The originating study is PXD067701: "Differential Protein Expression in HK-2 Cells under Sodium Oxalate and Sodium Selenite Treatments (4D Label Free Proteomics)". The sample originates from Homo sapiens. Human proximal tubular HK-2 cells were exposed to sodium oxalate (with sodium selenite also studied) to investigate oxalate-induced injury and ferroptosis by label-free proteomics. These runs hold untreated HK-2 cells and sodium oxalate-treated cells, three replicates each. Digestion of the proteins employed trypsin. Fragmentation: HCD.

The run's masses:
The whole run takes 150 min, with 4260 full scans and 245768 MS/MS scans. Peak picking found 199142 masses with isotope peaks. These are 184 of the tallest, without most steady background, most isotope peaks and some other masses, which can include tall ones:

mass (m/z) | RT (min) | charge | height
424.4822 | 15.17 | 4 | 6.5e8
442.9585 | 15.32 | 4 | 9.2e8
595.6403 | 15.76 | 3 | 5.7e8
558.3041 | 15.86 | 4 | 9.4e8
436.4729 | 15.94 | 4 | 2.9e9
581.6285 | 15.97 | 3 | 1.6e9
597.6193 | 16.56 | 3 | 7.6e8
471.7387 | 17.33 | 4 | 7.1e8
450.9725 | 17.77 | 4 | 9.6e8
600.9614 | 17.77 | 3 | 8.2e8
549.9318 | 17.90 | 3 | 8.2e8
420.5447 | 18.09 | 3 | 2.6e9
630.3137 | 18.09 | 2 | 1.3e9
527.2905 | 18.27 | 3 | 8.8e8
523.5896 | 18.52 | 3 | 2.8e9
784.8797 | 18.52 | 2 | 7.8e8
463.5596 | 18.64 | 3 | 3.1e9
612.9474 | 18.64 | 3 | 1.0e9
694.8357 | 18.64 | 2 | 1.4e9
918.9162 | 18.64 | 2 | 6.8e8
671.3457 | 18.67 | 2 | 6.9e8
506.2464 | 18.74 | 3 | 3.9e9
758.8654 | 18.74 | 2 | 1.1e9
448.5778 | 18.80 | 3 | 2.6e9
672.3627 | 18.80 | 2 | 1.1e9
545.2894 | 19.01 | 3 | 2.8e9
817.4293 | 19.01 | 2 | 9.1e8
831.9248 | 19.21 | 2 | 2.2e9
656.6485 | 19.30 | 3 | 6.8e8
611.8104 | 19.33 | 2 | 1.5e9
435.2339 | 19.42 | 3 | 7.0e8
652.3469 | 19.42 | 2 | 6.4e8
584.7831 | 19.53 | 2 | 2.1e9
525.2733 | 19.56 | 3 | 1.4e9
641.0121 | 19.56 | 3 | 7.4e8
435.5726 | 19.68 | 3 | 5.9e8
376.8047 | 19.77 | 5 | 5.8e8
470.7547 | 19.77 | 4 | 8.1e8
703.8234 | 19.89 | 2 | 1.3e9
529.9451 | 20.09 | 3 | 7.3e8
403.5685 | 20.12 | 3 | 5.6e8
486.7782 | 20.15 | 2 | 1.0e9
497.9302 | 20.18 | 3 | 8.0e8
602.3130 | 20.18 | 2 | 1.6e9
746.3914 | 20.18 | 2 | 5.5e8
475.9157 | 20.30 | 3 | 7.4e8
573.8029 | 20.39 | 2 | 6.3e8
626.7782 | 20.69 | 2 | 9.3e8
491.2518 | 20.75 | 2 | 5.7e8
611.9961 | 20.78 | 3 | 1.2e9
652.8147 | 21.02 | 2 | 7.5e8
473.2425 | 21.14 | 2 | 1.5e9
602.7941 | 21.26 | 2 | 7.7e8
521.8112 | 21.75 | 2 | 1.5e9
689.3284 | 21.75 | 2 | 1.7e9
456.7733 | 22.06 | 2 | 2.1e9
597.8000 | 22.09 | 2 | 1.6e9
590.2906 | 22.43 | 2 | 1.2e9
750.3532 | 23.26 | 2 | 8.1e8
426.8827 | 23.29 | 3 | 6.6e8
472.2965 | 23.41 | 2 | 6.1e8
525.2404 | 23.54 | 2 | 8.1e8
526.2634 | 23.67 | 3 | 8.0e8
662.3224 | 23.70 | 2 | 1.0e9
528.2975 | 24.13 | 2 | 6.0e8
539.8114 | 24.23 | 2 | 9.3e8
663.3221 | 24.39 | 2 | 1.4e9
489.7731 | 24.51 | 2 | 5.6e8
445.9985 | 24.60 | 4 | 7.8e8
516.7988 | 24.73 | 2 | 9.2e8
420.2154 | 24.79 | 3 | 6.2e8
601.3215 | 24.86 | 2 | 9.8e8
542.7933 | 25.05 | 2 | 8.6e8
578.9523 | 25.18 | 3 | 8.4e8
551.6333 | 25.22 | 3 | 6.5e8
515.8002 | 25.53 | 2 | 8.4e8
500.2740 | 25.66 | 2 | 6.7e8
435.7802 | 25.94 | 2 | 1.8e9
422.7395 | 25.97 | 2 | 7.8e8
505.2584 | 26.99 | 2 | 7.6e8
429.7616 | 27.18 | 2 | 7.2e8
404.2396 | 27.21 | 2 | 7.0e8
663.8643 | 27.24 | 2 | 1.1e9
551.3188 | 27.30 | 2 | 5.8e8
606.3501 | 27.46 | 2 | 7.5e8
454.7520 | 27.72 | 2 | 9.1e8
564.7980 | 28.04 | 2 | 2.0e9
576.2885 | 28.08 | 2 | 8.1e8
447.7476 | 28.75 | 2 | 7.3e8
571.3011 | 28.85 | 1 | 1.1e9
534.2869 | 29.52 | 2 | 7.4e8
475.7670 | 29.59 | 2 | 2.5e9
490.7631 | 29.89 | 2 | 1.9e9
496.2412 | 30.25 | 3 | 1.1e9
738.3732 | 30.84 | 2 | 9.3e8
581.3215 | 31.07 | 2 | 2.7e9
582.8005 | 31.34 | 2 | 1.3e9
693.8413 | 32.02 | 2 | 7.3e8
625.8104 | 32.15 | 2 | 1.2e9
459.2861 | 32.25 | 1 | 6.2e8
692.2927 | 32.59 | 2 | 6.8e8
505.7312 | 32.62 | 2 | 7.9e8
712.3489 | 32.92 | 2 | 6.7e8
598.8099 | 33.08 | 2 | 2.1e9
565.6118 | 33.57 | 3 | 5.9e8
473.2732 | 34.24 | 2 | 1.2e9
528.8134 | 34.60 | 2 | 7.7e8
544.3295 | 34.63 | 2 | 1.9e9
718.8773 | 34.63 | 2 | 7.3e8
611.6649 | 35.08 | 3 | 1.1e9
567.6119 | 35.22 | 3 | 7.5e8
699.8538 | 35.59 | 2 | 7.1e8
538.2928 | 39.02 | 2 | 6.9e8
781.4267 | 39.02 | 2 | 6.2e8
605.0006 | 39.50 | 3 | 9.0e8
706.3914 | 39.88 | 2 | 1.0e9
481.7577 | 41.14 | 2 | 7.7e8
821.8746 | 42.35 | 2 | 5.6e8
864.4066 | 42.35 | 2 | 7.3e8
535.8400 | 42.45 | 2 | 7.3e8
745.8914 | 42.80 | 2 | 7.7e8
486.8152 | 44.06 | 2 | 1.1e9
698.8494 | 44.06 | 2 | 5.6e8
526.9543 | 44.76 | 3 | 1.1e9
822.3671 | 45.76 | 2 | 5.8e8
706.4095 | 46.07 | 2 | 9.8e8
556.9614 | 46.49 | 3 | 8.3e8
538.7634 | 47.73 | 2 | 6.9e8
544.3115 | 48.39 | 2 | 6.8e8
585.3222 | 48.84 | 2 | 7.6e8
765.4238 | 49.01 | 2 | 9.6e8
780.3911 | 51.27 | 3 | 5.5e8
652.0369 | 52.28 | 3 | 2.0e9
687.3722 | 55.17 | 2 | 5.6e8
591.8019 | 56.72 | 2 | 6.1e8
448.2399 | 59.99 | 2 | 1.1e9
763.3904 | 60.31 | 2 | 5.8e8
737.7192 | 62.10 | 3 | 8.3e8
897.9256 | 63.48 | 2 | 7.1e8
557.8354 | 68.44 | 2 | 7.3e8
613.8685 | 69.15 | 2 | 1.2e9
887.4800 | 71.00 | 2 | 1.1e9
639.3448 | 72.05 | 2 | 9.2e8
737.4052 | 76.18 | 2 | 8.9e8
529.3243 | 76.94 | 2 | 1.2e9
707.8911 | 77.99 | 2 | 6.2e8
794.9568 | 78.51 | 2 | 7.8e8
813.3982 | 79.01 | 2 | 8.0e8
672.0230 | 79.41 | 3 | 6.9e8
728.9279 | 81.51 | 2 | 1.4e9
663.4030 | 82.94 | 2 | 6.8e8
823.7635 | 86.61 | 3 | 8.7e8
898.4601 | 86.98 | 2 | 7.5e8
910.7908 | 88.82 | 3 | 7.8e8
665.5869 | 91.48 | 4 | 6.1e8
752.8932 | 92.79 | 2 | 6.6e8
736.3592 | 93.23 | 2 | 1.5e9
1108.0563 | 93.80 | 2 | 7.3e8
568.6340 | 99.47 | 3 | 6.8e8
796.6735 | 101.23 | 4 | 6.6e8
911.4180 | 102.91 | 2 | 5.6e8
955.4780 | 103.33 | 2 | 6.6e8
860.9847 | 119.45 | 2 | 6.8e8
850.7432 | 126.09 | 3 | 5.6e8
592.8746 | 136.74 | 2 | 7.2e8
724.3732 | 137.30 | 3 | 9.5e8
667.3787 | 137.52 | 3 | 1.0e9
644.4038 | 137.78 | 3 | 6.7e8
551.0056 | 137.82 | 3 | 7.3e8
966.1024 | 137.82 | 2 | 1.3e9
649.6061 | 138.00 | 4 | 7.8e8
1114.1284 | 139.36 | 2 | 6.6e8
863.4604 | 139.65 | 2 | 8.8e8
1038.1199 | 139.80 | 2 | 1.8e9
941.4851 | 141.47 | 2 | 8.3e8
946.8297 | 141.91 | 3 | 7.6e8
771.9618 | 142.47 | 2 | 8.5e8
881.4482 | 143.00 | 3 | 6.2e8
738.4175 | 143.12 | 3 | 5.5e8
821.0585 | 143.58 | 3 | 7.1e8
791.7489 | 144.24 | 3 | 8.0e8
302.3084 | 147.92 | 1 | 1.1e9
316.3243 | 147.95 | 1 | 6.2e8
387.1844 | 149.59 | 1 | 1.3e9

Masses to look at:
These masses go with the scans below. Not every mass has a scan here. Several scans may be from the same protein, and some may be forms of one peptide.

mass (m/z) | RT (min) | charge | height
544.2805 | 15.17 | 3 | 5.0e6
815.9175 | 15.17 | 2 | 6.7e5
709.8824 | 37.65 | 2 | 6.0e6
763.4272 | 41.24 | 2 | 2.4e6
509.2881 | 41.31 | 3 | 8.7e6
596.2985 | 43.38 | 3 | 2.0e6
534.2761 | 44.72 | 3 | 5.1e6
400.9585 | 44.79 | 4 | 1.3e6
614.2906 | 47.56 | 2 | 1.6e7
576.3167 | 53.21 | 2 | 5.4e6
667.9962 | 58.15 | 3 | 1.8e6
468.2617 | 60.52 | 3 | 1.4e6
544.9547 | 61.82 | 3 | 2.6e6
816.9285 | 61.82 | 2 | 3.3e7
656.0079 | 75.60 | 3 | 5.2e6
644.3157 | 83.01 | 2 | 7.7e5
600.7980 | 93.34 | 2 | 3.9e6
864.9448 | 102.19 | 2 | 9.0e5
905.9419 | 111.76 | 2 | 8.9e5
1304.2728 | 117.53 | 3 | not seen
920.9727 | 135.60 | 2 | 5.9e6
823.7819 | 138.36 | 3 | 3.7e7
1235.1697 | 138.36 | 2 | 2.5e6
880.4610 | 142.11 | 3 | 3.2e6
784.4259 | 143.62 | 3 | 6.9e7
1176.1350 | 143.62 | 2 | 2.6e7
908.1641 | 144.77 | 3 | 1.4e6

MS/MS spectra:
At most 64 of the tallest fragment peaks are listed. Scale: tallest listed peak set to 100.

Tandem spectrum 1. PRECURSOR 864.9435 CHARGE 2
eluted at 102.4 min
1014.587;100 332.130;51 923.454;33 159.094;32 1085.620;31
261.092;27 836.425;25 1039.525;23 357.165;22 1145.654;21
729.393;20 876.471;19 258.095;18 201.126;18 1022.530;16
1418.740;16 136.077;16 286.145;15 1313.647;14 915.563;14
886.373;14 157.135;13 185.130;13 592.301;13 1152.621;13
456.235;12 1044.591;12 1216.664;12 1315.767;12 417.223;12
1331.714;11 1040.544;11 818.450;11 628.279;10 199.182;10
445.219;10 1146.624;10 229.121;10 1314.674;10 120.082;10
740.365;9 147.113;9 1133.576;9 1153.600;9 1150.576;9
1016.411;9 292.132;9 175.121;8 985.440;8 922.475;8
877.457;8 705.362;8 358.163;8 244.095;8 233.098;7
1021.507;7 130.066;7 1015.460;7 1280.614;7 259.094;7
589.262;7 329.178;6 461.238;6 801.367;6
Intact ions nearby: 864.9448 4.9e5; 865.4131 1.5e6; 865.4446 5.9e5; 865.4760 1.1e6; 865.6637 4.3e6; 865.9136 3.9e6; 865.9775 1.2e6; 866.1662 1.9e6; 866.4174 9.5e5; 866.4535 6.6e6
Proposed peptides:
1. GIDYQLYFPITQDR | 0.99
Source protein: Small ribosomal subunit protein uS9m (MRPS9, P82933)
Peak labels: imm(F) 120.08; imm(Y) 136.08; y1 175.12; b3 286.15; y6 729.39; y13++ 836.43; y7 876.47; y8-H2O 1021.51; y8 1039.53; y9 1152.62

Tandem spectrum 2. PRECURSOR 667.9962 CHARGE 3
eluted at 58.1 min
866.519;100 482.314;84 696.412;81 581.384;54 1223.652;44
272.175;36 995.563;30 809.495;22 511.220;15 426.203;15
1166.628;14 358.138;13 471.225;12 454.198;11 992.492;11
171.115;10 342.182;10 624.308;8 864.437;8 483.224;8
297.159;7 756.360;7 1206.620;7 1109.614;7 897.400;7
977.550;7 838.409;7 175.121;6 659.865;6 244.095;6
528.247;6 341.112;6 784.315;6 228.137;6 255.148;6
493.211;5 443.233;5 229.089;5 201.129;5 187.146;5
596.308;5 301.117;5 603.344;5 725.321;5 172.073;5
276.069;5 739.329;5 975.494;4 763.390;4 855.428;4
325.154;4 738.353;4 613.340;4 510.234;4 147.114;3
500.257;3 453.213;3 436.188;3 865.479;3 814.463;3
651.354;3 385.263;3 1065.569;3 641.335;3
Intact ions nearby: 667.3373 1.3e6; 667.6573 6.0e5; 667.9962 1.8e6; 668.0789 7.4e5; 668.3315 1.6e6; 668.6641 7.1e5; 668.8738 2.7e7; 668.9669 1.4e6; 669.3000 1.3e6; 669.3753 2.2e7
Proposed peptides:
1. GC[Carbamidomethyl]HSDINLLQTC[Carbamidomethyl]VESIR | 0.85
Source protein: Kinesin-like protein KIF14 (KIF14, Q15058)
Peak labels: y1 175.12; y6 763.39; b7 784.32; y7 864.44; b8 897.40; y8 992.49
Further peaks fit a co-eluting peptide: IGGNEGIDVPIPR [z=2] - b2 171.12; b3 228.14; y2 272.18; b4 342.18; y3 385.26; b5 471.23; y4 482.31; b6 528.25; y5 581.38; b7 641.34; y6 696.41; b8 756.36; y7 809.50; b9 855.43; y8 866.52; y9 995.56; b11 1065.57; y10 1109.61; y11 1166.63; y12 1223.65

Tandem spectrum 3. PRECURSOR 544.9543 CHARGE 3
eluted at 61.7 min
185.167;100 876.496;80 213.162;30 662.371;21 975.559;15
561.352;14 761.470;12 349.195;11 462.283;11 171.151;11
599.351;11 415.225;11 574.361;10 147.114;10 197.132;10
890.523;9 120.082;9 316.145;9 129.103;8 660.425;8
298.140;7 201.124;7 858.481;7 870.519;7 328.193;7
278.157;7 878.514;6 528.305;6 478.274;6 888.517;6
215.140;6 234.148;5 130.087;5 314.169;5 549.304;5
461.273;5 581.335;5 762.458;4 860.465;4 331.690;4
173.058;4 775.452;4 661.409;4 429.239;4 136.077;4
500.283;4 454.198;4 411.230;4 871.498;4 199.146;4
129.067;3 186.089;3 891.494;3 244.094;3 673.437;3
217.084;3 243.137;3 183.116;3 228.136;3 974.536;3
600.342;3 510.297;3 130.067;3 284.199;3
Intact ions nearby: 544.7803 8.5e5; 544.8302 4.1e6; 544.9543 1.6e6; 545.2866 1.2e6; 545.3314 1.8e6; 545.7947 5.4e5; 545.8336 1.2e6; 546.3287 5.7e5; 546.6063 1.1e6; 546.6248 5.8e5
Proposed peptides:
1. EINDC[Carbamidomethyl]IGGTVLNISK | 0.90
Source protein: Ribosomal L1 domain-containing protein 1 (RSL1D1, O76021)
Peak labels: y1-H2O 129.10; y1-NH3 130.09; y1 147.11; a2 215.14; y2 234.15; b2 243.14; b4-H2O 454.20; y4 461.27; y5 574.36; y11++ 581.34; y6 673.44; y9-H2O 870.52; y9-NH3 871.50; y9 888.52

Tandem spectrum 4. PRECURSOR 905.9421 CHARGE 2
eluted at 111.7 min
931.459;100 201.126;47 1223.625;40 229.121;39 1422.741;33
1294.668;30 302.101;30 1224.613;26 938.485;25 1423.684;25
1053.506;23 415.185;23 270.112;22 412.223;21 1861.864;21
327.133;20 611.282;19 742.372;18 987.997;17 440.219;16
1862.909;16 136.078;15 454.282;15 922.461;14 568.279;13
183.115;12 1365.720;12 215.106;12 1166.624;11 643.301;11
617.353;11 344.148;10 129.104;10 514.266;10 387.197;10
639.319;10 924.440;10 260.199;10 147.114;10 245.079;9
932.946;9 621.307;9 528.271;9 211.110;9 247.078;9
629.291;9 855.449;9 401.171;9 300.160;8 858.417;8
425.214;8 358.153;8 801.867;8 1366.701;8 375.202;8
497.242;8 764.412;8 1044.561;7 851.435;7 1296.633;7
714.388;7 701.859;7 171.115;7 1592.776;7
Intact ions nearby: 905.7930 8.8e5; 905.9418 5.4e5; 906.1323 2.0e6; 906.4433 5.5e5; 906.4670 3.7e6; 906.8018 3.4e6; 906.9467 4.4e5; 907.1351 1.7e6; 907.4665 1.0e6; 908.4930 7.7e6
Proposed peptides:
1. MDYPEMGLC[Carbamidomethyl]IIINNK | 0.50
Source protein: Caspase-3 (CASP3, P42574), if the peptide is right
Peak labels: y1-H2O 129.10; imm(Y) 136.08; y1 147.11; b2 247.08; y3 375.20
Further peaks fit a co-eluting peptide: EVVDEGLIPGDGLGAAGLDSSFYGHLK [z=3] - b2 229.12; y2 260.20; y6 764.41; y7 851.44; b8 855.45; y9 1053.51

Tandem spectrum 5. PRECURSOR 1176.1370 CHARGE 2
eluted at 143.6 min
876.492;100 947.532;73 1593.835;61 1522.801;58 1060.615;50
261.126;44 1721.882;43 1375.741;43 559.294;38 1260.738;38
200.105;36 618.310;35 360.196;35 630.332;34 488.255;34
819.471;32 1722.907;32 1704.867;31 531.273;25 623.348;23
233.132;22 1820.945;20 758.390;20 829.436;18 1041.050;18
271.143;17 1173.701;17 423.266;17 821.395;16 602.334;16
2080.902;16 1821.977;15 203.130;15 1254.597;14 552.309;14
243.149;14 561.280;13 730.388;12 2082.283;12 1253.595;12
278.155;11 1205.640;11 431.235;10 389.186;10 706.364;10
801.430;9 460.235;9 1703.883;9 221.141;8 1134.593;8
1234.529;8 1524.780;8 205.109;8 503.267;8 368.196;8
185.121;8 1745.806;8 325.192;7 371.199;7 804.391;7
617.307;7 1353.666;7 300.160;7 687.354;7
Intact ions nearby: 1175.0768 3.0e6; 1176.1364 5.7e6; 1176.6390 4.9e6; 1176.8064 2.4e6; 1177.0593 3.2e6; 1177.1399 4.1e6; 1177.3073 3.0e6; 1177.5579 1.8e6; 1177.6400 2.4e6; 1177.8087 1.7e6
Proposed peptides:
1. AGAAPYVQAFDSLLAGPVAEYLK | 0.99
Source protein: Adenylyl cyclase-associated protein 1 (CAP1, Q01518)
Peak labels: b3 200.11; int. PY-CO 233.13; a4 243.15; int. PY 261.13; b4 271.14; int. VAE 300.16; int. AGPV 325.19; int. PYV 360.20; b5 368.20; y3 423.27; int. APYV 431.24; int. PYVQ 488.26; y4 552.31; int. PYVQA 559.29; a7 602.33; y5 623.35; b7 630.33; int. PYVQAF 706.36; b8 758.39; a9 801.43; y7 819.47; b9 829.44; y8 876.49; y9 947.53; y19++ 1041.05; y10 1060.62; y11 1173.70; y12 1260.74

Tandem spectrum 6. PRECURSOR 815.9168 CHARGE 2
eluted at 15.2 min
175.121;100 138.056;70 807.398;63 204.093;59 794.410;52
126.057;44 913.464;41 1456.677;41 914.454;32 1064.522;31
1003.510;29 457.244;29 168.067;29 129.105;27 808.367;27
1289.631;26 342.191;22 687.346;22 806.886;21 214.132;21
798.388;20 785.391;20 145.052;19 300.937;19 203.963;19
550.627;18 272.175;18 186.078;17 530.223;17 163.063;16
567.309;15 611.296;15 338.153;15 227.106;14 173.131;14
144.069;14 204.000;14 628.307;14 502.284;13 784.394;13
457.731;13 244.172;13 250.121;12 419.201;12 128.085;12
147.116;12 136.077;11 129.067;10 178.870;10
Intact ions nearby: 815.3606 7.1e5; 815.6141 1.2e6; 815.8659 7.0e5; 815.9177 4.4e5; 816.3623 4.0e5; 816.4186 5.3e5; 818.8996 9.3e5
Proposed peptides:
1. GRQPGAPGGPQPPGSDR | 0.90
Source protein: Sphingosine-1-phosphate phosphatase 1 (SGPP1, Q9BX95)
Peak labels: y1 175.12; b2 214.13; b3 342.19; b6 567.31; y6 628.31; precursor-NH3++ 807.40; b11 1003.51; y11 1064.52; y14 1289.63; b16 1456.68

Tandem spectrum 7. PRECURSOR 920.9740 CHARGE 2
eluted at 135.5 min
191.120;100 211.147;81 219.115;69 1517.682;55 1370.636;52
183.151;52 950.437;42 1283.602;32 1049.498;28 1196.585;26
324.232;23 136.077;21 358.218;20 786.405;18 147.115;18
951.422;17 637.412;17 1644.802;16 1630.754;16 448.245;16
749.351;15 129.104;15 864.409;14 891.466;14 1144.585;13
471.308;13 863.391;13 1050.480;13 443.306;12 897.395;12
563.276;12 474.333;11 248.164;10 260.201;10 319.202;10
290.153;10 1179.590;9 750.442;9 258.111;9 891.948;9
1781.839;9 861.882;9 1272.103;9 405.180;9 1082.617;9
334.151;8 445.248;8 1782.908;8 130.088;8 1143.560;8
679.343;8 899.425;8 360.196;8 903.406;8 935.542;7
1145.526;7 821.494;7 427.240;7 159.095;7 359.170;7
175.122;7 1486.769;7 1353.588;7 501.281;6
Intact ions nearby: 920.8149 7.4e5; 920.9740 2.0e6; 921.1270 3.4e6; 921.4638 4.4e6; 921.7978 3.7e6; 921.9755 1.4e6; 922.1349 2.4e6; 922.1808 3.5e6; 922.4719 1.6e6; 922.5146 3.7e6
Proposed peptides:
1. LPIFSSFVSNWDEATK | 0.99
Source protein: Ribosomal L1 domain-containing protein 1 (RSL1D1, O76021)
Peak labels: y1-H2O 129.10; y1-NH3 130.09; y1 147.12; imm(W) 159.10; a2 183.15; b2 211.15; y2 248.16; y3 319.20; b3 324.23; int. PIF 358.22; a4 443.31; int. PIFS 445.25; y4 448.25; b4 471.31; y5 563.28; y6 749.35; y7 863.39; y15++ 864.41; y8 950.44; y9 1049.50; y10 1196.59; y11 1283.60; y12-NH3 1353.59; y12 1370.64; y13 1517.68; y14 1630.75

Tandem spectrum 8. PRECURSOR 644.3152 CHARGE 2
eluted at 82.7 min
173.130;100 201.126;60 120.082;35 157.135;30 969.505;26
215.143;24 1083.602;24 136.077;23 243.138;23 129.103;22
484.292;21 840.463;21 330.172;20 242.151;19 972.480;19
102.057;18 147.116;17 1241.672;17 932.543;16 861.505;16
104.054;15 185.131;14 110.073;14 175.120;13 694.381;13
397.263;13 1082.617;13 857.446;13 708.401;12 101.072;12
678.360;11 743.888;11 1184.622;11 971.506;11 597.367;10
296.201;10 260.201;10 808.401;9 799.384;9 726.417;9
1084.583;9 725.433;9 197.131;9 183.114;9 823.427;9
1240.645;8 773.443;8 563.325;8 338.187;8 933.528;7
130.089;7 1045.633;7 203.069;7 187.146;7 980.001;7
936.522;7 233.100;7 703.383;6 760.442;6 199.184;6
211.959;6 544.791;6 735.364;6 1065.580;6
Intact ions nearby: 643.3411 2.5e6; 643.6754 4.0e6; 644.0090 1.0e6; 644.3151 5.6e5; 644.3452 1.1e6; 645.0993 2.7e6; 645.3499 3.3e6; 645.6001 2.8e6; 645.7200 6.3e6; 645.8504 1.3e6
Proposed peptides:
1. SDLDYMQFIR | 0.95
Source protein: Small ribosomal subunit protein uS9m (MRPS9, P82933)
Peak labels: imm(Q) 101.07; imm(M) 104.05; imm(F) 120.08; imm(Y) 136.08; y1 175.12; b2 203.07; y5 694.38; y6 857.45; y7 972.48

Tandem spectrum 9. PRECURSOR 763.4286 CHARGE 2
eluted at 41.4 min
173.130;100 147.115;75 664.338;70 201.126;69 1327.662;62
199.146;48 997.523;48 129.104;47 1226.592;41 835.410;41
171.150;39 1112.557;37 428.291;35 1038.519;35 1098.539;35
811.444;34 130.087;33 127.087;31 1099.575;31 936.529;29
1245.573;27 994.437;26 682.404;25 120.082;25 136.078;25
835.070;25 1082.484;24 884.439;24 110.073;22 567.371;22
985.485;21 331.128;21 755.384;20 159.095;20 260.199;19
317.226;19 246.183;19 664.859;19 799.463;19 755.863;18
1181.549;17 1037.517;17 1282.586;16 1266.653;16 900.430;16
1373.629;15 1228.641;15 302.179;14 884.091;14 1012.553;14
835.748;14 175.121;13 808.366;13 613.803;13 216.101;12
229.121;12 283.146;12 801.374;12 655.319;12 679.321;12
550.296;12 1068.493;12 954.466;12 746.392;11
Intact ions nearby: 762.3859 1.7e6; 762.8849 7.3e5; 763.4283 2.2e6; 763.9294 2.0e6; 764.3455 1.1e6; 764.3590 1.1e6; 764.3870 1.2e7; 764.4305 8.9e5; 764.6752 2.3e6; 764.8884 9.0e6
Proposed peptides:
1. VVVEYHEELPALK | 0.99
Source protein: Nuclear cap-binding protein subunit 3 (NCBP3, Q53F19)
Peak labels: imm(H) 110.07; y1-H2O 129.10; y1-NH3 130.09; imm(Y) 136.08; y1 147.12; a2 171.15; b2 199.15; y2 260.20; y4 428.29; y9++ 550.30; y7 799.46; y8 936.53; b8 985.49; b9 1098.54; y9 1099.58; y10 1228.64; b11 1266.65
Further peaks fit a co-eluting peptide: SLTNDWEDHLAVK [z=2] - b2 201.13; y2 246.18; y5 567.37; y7 811.44; y8 997.52; y10 1226.59; b11 1282.59

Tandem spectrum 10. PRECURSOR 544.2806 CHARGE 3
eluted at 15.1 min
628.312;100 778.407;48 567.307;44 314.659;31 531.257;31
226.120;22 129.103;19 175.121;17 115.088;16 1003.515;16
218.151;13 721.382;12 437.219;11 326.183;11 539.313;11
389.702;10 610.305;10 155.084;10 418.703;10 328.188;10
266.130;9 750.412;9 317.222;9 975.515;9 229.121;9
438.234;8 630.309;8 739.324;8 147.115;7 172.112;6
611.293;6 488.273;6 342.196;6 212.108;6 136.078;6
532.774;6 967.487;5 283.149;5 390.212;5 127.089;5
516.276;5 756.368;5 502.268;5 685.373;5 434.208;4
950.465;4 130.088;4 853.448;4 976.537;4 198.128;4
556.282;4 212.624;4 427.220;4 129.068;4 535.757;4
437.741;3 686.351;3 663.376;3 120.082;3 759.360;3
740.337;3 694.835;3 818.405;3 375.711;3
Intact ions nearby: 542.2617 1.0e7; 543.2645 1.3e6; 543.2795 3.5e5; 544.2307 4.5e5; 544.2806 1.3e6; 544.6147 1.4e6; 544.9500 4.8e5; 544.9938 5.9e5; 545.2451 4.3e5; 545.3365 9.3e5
The same neutral mass as scan 6, at another charge and at about the same time. The peaks in common include scan 6's b3, b6, b11, y1 and y6.
Proposed peptides:
1. GRQPGAPGGPQPPGSDR | 0.90
Source protein: Sphingosine-1-phosphate phosphatase 1 (SGPP1, Q9BX95)
Peak labels: int. PG-CO 127.09; int. GA 129.07; int. PG 155.08; y1 175.12; int. QP 226.12; y5++ 266.13; y6++ 314.66; b3 342.20; b9++ 389.70; y8-NH3++ 418.70; y8++ 427.22; y4 434.21; int. PGGPQ 437.22; b10++ 438.23; b11++ 502.27; y5 531.26; a6 539.31; b6 567.31; y6-H2O 610.31; y6-NH3 611.29; y6 628.31; b8 721.38; a9 750.41; y7 756.37; b9 778.41; b11 1003.52

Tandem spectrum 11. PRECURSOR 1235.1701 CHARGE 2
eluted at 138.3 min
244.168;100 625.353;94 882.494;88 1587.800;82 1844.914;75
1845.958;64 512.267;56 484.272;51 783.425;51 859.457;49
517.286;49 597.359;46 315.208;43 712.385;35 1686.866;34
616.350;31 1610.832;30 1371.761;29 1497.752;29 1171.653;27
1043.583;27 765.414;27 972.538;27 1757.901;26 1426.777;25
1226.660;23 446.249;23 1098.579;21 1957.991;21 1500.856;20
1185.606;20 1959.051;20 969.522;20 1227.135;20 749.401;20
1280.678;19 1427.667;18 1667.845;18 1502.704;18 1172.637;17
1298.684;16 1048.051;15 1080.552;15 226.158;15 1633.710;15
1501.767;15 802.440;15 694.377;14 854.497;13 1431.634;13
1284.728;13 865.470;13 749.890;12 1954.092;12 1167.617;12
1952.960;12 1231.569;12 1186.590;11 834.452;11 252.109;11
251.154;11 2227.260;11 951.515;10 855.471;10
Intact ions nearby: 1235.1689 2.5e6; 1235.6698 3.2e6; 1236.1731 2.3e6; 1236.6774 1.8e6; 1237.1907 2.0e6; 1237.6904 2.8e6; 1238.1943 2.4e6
Proposed peptides:
1. LFNHLSAVSESIQALGWVAMAPK | 0.99
Source protein: Adenylyl cyclase-associated protein 1 (CAP1, Q01518)
Peak labels: y2-H2O 226.16; y2 244.17; int. HL 251.15; y3 315.21; y4 446.25; a4 484.27; b4 512.27; y5 517.29; a5 597.36; y6 616.35; b5 625.35; b6-H2O 694.38; b6 712.39; b14++ 749.40; b7-H2O 765.41; b7 783.43; y7 802.44; b16++ 834.45; a8 854.50; y8 859.46; b8-NH3 865.47; b8 882.49; b9-H2O 951.52; b9 969.52; y9 972.54; y10 1043.58; y20++ 1048.05; b10-H2O 1080.55; b10 1098.58; y11 1171.65; b11 1185.61; precursor-NH3++ 1226.66; b12-H2O 1280.68; y12 1284.73; b12 1298.68; y13 1371.76

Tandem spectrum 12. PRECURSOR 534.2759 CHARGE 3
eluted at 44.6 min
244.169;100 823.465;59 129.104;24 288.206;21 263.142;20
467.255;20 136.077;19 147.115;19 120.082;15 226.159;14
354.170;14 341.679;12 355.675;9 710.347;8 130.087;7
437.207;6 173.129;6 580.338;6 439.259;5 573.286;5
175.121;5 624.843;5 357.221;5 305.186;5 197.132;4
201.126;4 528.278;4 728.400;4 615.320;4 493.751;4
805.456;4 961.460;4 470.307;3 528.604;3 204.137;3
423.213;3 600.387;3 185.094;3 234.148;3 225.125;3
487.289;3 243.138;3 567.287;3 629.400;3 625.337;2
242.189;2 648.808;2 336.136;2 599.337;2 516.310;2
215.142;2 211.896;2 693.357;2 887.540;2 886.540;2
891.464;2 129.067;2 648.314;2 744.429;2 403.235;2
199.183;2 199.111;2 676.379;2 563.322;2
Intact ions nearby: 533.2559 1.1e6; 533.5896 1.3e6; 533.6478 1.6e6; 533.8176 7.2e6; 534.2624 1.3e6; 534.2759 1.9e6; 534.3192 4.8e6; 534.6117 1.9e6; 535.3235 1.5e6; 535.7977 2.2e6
Proposed peptides:
1. DGRPFHYLFYTGK | 0.99
Source protein: Small ribosomal subunit protein uS9m (MRPS9, P82933)
Peak labels: imm(F) 120.08; y1-H2O 129.10; y1-NH3 130.09; imm(Y) 136.08; y1 147.12; y2 204.14; y3 305.19; b6++ 355.68; b7++ 437.21; b8++ 493.75; precursor-H2O+++ 528.28; precursor-NH3+++ 528.60; b9++ 567.29; b5 573.29; y5 615.32; b6 710.35; y6 728.40; y7 891.46

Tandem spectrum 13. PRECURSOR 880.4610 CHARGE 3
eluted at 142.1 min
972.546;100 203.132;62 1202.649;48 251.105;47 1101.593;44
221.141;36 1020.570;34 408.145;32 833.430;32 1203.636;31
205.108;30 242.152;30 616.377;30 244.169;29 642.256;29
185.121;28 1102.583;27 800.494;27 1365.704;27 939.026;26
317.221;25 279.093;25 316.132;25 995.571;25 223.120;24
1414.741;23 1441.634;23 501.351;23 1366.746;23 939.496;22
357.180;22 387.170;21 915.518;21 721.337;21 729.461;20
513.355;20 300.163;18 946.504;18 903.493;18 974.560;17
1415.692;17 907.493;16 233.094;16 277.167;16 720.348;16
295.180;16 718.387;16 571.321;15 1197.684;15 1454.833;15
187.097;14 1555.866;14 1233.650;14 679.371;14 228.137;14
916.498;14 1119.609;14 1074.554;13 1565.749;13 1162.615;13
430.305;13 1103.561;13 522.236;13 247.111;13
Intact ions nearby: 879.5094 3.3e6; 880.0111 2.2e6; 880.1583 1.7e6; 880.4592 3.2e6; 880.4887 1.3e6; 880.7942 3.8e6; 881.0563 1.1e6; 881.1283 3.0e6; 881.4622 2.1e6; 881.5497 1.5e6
Proposed peptides:
1. WEAYLGLLQAEYTEGDALDALGLK | 0.99
Source protein: DNA-directed RNA polymerases I, II, and III subunit RPABC5 (POLR2L, P62875)
Peak labels: int. ALG 242.15; b2 316.13; y3 317.22; int. GDAL 357.18; b3 387.17; y4 430.31; y5 501.35; y6 616.38; b6 720.35; y7 729.46; y8 800.49; b7 833.43; y9 915.52; b8 946.50; y10 972.55; b9 1074.55; y11 1101.59; y22++ 1162.62; y12 1202.65; y13 1365.70; y15 1565.75

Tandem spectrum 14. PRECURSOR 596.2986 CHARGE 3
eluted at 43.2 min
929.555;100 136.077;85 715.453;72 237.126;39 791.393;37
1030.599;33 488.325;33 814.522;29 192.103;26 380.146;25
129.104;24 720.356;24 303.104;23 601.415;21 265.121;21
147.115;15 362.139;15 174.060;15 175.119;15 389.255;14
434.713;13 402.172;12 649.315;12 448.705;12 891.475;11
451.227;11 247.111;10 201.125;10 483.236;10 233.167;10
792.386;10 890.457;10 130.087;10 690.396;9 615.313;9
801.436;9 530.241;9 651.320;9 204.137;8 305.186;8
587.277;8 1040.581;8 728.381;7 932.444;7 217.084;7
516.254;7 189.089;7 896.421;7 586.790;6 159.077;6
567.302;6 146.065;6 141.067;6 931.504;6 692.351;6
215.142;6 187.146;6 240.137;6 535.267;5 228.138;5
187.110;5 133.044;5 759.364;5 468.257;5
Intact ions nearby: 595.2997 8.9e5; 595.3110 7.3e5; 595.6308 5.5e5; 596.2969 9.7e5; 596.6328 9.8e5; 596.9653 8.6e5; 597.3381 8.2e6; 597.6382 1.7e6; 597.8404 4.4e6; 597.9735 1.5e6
Compared with scan 12, this peptide measures about 186.07 Da heavier. Recurring here: that scan's y1, y2, y3, y5 and y7. Shifted by that mass, divided by the ion's charge: scan 12's b6 to 896.42 (b8 here), b6++ to 448.71 (b8++ here), b7++ to 530.24 (b9++ here), b8++ to 586.79 (b10++ here).
Proposed peptides:
1. GEDGRPFHYLFYTGK | 0.90
Source protein: Small ribosomal subunit protein uS9m (MRPS9, P82933)
Peak labels: y1-H2O 129.10; y1-NH3 130.09; imm(Y) 136.08; y1 147.12; a2 159.08; y2-NH3 187.11; y2 204.14; y3 305.19; b8++ 448.71; y4-NH3 451.23; y4 468.26; b9++ 530.24; b10++ 586.79; y5 615.31; b11-H2O++ 651.32; y13-NH3++ 792.39; y7 891.48; b8 896.42

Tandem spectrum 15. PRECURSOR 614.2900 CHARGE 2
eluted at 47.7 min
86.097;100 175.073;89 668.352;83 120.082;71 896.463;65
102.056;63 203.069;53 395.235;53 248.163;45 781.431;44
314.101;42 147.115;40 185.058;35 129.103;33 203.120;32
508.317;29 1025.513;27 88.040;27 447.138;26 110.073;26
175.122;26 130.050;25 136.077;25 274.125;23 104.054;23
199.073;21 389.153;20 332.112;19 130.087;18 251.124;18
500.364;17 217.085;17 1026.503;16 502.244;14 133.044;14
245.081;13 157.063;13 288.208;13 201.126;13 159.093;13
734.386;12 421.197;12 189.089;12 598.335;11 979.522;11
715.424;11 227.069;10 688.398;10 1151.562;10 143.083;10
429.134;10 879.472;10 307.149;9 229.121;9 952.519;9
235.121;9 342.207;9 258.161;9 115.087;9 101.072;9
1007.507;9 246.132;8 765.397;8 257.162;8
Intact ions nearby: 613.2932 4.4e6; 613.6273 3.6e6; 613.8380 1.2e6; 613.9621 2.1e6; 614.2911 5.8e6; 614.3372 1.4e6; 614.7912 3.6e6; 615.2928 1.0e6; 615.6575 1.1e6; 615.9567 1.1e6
Proposed peptides:
1. DSEDIC[Carbamidomethyl]LFTK | 0.99
Source protein: Ribosomal L1 domain-containing protein 1 (RSL1D1, O76021)
Peak labels: imm(L/I) 86.10; a1 88.04; imm(E) 102.06; imm(F) 120.08; y1-H2O 129.10; y1-NH3 130.09; imm(C(cam)) 133.04; y1 147.12; a2 175.07; b2-H2O 185.06; int. SE-CO 189.09; int. SE-H2O 199.07; int. DI-CO 201.13; b2 203.07; int. SE 217.09; int. ED-H2O 227.07; int. DI 229.12; int. ED 245.08; int. IC[Carbamidomethyl]-CO 246.13; y2 248.16; int. IC[Carbamidomethyl] 274.13; b3-H2O 314.10; b3 332.11; int. DIC[Carbamidomethyl] 389.15; y3 395.24; int. C[Carbamidomethyl]LF 421.20; b4-H2O 429.13; b4 447.14; y4 508.32; y5 668.35; y6 781.43; y7 896.46; y8-H2O 1007.51; y8 1025.51

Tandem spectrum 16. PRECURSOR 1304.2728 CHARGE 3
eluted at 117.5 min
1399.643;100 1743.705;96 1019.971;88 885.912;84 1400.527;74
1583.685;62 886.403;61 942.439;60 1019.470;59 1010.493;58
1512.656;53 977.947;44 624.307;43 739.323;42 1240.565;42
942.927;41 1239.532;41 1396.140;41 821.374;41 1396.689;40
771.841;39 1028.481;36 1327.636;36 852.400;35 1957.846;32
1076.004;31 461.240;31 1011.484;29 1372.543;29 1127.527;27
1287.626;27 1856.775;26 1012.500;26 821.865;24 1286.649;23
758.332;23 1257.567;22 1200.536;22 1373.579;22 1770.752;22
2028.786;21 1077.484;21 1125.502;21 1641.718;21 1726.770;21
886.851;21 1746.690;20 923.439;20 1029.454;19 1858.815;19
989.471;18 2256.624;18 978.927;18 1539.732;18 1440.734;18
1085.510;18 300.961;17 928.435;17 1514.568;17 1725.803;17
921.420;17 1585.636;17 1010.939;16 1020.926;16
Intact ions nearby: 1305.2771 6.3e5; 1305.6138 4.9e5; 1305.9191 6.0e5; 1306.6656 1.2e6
Proposed peptides:
1. [Gln->pyro-Glu]-QGDQPVRC[Carbamidomethyl]GQFDGLVELATIC[Carbamidomethyl]ALC[Carbamidomethyl]NDSALDYNEAK | 0.90
Source protein: Sarcoplasmic/endoplasmic reticulum calcium ATPase 3 (ATP2A3, Q93084)
Peak labels: y4 461.24; y5 624.31; y6 739.32; y7 852.40; y8 923.44; y9 1010.49; b19-NH3++ 1019.47; b19-NH3++ iso1 1019.97; b20-NH3++ 1076.00; y10 1125.50; y11 1239.53; b24-H2O++ 1327.64; y13 1512.66; y14 1583.69; b31++ 1725.80; y15 1743.71; y17 1957.85

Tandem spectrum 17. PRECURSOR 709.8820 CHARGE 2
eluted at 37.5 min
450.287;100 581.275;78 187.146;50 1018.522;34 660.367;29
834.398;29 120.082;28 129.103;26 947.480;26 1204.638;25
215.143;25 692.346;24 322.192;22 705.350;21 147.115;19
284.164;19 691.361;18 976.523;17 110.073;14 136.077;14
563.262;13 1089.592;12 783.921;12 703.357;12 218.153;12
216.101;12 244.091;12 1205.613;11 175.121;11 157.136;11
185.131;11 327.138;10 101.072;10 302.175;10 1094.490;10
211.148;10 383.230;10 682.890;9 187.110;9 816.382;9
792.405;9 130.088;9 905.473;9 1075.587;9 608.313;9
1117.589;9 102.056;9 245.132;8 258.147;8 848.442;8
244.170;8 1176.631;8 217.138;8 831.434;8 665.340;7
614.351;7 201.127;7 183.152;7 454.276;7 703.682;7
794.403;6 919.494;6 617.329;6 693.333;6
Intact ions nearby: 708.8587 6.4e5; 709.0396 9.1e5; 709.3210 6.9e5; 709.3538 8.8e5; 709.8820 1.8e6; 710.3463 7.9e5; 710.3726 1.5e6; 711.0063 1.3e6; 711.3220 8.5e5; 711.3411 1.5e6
Proposed peptides:
1. TLSVAIEGSVDEAK | 0.99
Source protein: THO complex subunit 5 (THOC5, Q13769)
Peak labels: imm(E) 102.06; y1-H2O 129.10; y1-NH3 130.09; y1 147.12; a2 187.15; y2-NH3 201.13; b2 215.14; y2 218.15; int. SVA 258.15; b3-H2O 284.16; b3 302.18; b4-H2O 383.23; b5-H2O 454.28; y7 705.35; y8-H2O 816.38; y8 834.40; y9 947.48; y10 1018.52; y11 1117.59

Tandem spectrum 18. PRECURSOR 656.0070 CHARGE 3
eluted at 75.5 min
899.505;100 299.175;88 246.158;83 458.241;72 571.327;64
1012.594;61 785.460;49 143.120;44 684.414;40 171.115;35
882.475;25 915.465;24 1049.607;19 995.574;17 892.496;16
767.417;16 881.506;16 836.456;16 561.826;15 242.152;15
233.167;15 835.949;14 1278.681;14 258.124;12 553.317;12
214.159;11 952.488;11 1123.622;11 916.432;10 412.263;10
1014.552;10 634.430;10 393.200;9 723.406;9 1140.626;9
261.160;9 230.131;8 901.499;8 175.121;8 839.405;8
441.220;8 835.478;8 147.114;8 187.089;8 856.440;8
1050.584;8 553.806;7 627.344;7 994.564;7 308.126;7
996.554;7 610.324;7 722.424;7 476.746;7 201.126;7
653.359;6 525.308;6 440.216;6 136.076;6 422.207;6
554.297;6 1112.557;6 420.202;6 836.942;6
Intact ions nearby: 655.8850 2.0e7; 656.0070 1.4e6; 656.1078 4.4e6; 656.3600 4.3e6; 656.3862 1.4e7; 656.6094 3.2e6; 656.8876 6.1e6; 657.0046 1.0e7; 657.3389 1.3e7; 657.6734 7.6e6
Proposed peptides:
1. SKHEEIDLVSLEEFYK | 0.60
Source protein: THO complex subunit 5 (THOC5, Q13769), if the peptide is right
Peak labels: imm(Y) 136.08; y1 147.11; b7++ 420.20; b8++ 476.75; b7 839.41; y7 915.47; b8 952.49

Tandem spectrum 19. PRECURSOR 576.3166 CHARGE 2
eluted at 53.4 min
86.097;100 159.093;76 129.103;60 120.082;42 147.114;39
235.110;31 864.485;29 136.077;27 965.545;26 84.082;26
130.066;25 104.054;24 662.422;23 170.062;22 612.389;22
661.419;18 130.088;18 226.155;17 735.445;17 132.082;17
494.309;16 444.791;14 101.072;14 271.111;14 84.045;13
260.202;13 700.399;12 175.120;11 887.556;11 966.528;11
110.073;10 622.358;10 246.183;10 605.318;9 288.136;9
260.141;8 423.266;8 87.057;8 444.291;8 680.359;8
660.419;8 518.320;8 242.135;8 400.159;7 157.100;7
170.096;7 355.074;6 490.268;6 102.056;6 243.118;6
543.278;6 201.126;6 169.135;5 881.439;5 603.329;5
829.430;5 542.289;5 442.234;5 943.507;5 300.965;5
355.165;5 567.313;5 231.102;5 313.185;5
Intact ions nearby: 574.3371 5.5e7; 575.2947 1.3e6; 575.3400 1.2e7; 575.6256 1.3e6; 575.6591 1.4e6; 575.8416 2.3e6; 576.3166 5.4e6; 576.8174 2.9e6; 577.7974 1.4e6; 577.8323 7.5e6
Proposed peptides:
1. WTELQAYIK | 0.99
Source protein: Adenylyl cyclase-associated protein 1 (CAP1, Q01518)
Peak labels: imm(E-H2O) 84.05; imm(K-NH3) 84.08; imm(L/I) 86.10; imm(Q) 101.07; imm(E) 102.06; y1-H2O 129.10; y1-NH3 130.09; imm(Y) 136.08; y1 147.11; imm(W) 159.09; a2 260.14; y2 260.20; b2 288.14; y3 423.27; int. ELQA 442.23; y4 494.31; precursor-H2O++ 567.31; y5 622.36; y6 735.45; y7 864.49; y8 965.55

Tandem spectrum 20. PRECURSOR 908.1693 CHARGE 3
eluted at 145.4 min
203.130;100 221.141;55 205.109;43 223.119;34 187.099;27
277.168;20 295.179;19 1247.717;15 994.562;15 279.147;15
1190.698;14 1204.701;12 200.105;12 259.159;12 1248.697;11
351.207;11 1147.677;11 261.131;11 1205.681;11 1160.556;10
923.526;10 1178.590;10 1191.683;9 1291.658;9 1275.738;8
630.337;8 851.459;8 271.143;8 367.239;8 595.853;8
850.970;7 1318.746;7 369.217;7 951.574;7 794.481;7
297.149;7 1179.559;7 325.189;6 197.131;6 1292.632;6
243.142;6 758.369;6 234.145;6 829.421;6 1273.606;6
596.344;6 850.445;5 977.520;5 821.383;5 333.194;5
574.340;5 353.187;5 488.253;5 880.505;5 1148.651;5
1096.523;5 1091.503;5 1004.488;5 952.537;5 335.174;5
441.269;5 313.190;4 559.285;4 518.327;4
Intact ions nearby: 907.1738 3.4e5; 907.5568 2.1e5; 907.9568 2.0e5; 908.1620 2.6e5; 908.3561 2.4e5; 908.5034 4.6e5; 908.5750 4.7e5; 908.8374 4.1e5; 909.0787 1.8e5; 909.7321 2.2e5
Relative to scan 5, the neutral mass is about 371.23 Da heavier. Shared peaks include scan 5's b3, b4, b7 and b9. Shifted by that mass: scan 5's y3 to 794.48 (y6 here), y4 to 923.53 (y7 here), y5 to 994.56 (y8 here), y7 to 1190.70 (y10 here), y8 to 1247.72 (y11 here).
Proposed peptides:
1. AGAAPYVQAFDSLLAGPVAEYLK[Carbamyl]ISK | 0.80
2. AGAAPYVQAFDSLLAGPVAEYLKISK[Carbamyl] | 0.10
The peaks do not settle the modification site.
Source protein: Adenylyl cyclase-associated protein 1 (CAP1, Q01518)
Peak labels, assuming the first: b3 200.11; y2 234.15; b4 271.14; int. AGPV 325.19; int. PYVQ 488.25; y4 518.33; y10++ 595.85; b7 630.34; b8 758.37; y6 794.48; b9 829.42; y7 923.53; y8-NH3 977.52; y8 994.56; b11 1091.50; b12-H2O 1160.56; y10 1190.70; y11 1247.72; b13-H2O 1273.61; b13 1291.66; y12 1318.75

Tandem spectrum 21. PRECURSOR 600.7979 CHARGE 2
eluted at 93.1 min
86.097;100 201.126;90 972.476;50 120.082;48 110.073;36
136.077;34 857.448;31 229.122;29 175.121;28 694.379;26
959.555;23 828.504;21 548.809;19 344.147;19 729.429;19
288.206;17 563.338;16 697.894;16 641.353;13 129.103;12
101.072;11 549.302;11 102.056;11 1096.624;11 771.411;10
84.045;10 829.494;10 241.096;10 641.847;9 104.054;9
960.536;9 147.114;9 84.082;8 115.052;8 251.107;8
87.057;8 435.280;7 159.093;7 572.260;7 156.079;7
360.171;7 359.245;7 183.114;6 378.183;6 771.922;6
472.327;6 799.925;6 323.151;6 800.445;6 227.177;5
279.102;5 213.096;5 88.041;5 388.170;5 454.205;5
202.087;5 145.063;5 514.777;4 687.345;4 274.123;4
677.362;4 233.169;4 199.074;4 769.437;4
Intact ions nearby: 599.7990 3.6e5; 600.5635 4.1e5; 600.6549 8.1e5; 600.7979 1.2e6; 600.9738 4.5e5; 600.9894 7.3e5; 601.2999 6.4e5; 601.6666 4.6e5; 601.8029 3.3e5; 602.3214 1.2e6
Compared with scan 8, the neutral mass is about 87.03 Da lighter. Recurring here: scan 8's y1, y5, y6 and y7.
Proposed peptides:
1. DLDYMQFIR | 0.99
Source protein: Small ribosomal subunit protein uS9m (MRPS9, P82933)
Peak labels: imm(Q-NH3) 84.05; imm(L/I) 86.10; a1 88.04; imm(Q) 101.07; imm(M) 104.05; imm(F) 120.08; imm(Y) 136.08; y1 175.12; a2 201.13; b2 229.12; int. DY-CO 251.11; int. DY 279.10; y2 288.21; b3 344.15; y3 435.28; y4 563.34; y5-NH3 677.36; y5 694.38; y6 857.45; y7 972.48

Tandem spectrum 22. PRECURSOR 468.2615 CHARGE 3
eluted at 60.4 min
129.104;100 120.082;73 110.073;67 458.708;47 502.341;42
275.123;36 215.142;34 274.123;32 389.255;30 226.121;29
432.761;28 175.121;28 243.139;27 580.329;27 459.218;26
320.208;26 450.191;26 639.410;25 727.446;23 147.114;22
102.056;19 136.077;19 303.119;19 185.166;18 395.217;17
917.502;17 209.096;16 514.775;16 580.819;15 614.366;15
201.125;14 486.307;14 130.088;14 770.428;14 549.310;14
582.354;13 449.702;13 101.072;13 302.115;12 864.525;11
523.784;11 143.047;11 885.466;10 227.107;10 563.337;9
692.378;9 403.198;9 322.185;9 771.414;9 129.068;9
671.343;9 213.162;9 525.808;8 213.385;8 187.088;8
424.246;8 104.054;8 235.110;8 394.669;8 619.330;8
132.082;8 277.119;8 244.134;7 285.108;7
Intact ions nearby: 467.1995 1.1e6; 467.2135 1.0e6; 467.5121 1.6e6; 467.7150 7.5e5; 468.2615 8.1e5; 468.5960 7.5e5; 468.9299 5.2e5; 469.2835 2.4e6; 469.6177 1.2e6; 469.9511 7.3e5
Proposed peptides:
1. DKLEFMHILTR | 0.99
Source protein: Caspase-3 (CASP3, P42574)
Peak labels: imm(E) 102.06; imm(M) 104.05; imm(H) 110.07; imm(F) 120.08; y1 175.12; b2-H2O 226.12; b2-NH3 227.11; b2 244.13; y5++ 320.21; y3 389.26; y4 502.34; y8-H2O++ 514.78; y8++ 523.78; y9++ 580.33; y5 639.41; y6 770.43; y7 917.50

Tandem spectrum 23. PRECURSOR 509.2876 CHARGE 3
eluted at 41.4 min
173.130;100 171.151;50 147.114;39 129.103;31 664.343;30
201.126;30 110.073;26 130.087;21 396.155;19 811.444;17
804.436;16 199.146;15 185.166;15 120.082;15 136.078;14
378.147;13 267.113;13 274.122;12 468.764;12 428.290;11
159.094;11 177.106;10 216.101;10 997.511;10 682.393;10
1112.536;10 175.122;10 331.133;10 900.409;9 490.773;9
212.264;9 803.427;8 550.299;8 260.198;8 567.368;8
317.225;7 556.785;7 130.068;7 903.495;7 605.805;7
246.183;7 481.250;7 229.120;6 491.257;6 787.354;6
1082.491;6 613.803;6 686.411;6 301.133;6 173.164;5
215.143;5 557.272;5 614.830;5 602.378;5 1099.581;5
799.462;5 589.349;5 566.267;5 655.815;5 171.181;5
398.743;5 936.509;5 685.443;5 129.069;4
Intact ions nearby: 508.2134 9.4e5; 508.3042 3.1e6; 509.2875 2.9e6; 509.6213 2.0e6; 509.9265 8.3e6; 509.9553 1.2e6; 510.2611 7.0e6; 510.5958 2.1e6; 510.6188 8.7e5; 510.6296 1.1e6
Same neutral mass as scan 9, at another charge and at about the same time. The peaks in common include scan 9's b2, y1, y2, y4, y7, y8, y9 and y9++.
Proposed peptides:
1. VVVEYHEELPALK | 0.99
Source protein: Nuclear cap-binding protein subunit 3 (NCBP3, Q53F19)
Peak labels: imm(H) 110.07; y1-H2O 129.10; y1-NH3 130.09; imm(Y) 136.08; y1 147.11; a2 171.15; b2 199.15; y2 260.20; int. HEE 396.16; y4 428.29; y8++ 468.76; int. VVEY 491.26; y9++ 550.30; y10-H2O++ 605.81; y10++ 614.83; y11++ 664.34; y7 799.46; y8 936.51; y9 1099.58

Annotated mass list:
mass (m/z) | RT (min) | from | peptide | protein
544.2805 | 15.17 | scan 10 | GRQPGAPGGPQPPGSDR | SGPP1
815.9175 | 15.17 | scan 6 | GRQPGAPGGPQPPGSDR | SGPP1
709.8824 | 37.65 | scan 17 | TLSVAIEGSVDEAK | THOC5
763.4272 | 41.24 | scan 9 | VVVEYHEELPALK | NCBP3
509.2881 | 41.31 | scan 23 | VVVEYHEELPALK | NCBP3
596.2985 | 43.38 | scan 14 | GEDGRPFHYLFYTGK | MRPS9
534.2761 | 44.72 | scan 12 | DGRPFHYLFYTGK | MRPS9
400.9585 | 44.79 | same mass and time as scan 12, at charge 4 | DGRPFHYLFYTGK | MRPS9
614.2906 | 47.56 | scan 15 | DSEDIC[Carbamidomethyl]LFTK | RSL1D1
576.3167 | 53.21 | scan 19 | WTELQAYIK | CAP1
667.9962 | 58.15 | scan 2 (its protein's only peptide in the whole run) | GC[Carbamidomethyl]HSDINLLQTC[Carbamidomethyl]VESIR | KIF14 (rests on one peptide)
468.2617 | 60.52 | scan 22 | DKLEFMHILTR | CASP3
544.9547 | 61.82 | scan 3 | EINDC[Carbamidomethyl]IGGTVLNISK | RSL1D1
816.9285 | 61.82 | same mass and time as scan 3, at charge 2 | EINDC[Carbamidomethyl]IGGTVLNISK | RSL1D1
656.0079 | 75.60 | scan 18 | SKHEEIDLVSLEEFYK (uncertain) | THOC5, if the peptide is right
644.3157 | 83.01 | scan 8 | SDLDYMQFIR | MRPS9
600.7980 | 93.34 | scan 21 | DLDYMQFIR | MRPS9
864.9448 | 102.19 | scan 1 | GIDYQLYFPITQDR | MRPS9
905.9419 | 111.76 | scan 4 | MDYPEMGLC[Carbamidomethyl]IIINNK (only a guess) | CASP3, if the peptide is right
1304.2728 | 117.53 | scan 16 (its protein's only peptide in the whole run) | [Gln->pyro-Glu]-QGDQPVRC[Carbamidomethyl]GQFDGLVELATIC[Carbamidomethyl]ALC[Carbamidomethyl]NDSALDYNEAK | ATP2A3 (rests on one peptide)
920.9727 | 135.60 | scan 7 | LPIFSSFVSNWDEATK | RSL1D1
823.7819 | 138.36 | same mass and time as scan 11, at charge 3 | LFNHLSAVSESIQALGWVAMAPK | CAP1
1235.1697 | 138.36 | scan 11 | LFNHLSAVSESIQALGWVAMAPK | CAP1
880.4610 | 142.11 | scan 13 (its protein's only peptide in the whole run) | WEAYLGLLQAEYTEGDALDALGLK | POLR2L (rests on one peptide)
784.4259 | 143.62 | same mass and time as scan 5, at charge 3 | AGAAPYVQAFDSLLAGPVAEYLK | CAP1
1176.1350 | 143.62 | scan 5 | AGAAPYVQAFDSLLAGPVAEYLK | CAP1
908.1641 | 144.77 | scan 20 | AGAAPYVQAFDSLLAGPVAEYLK[Carbamyl]ISK (site uncertain) | CAP1

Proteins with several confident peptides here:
- Scans 1, 8, 12, 14 and 21: 5 peptides of Small ribosomal subunit protein uS9m (MRPS9, P82933). These scans cover residues 141-155, 214-223 and 297-310 of its 396 residues.
- Scans 3, 7 and 15: 3 peptides of Ribosomal L1 domain-containing protein 1 (RSL1D1, O76021). These scans cover residues 91-100, 193-207 and 261-276 of its 490 residues.
- Scans 5, 11, 19 and 20: 4 peptides of Adenylyl cyclase-associated protein 1 (CAP1, Q01518). These scans cover residues 38-63, 127-149 and 190-198 of its 475 residues.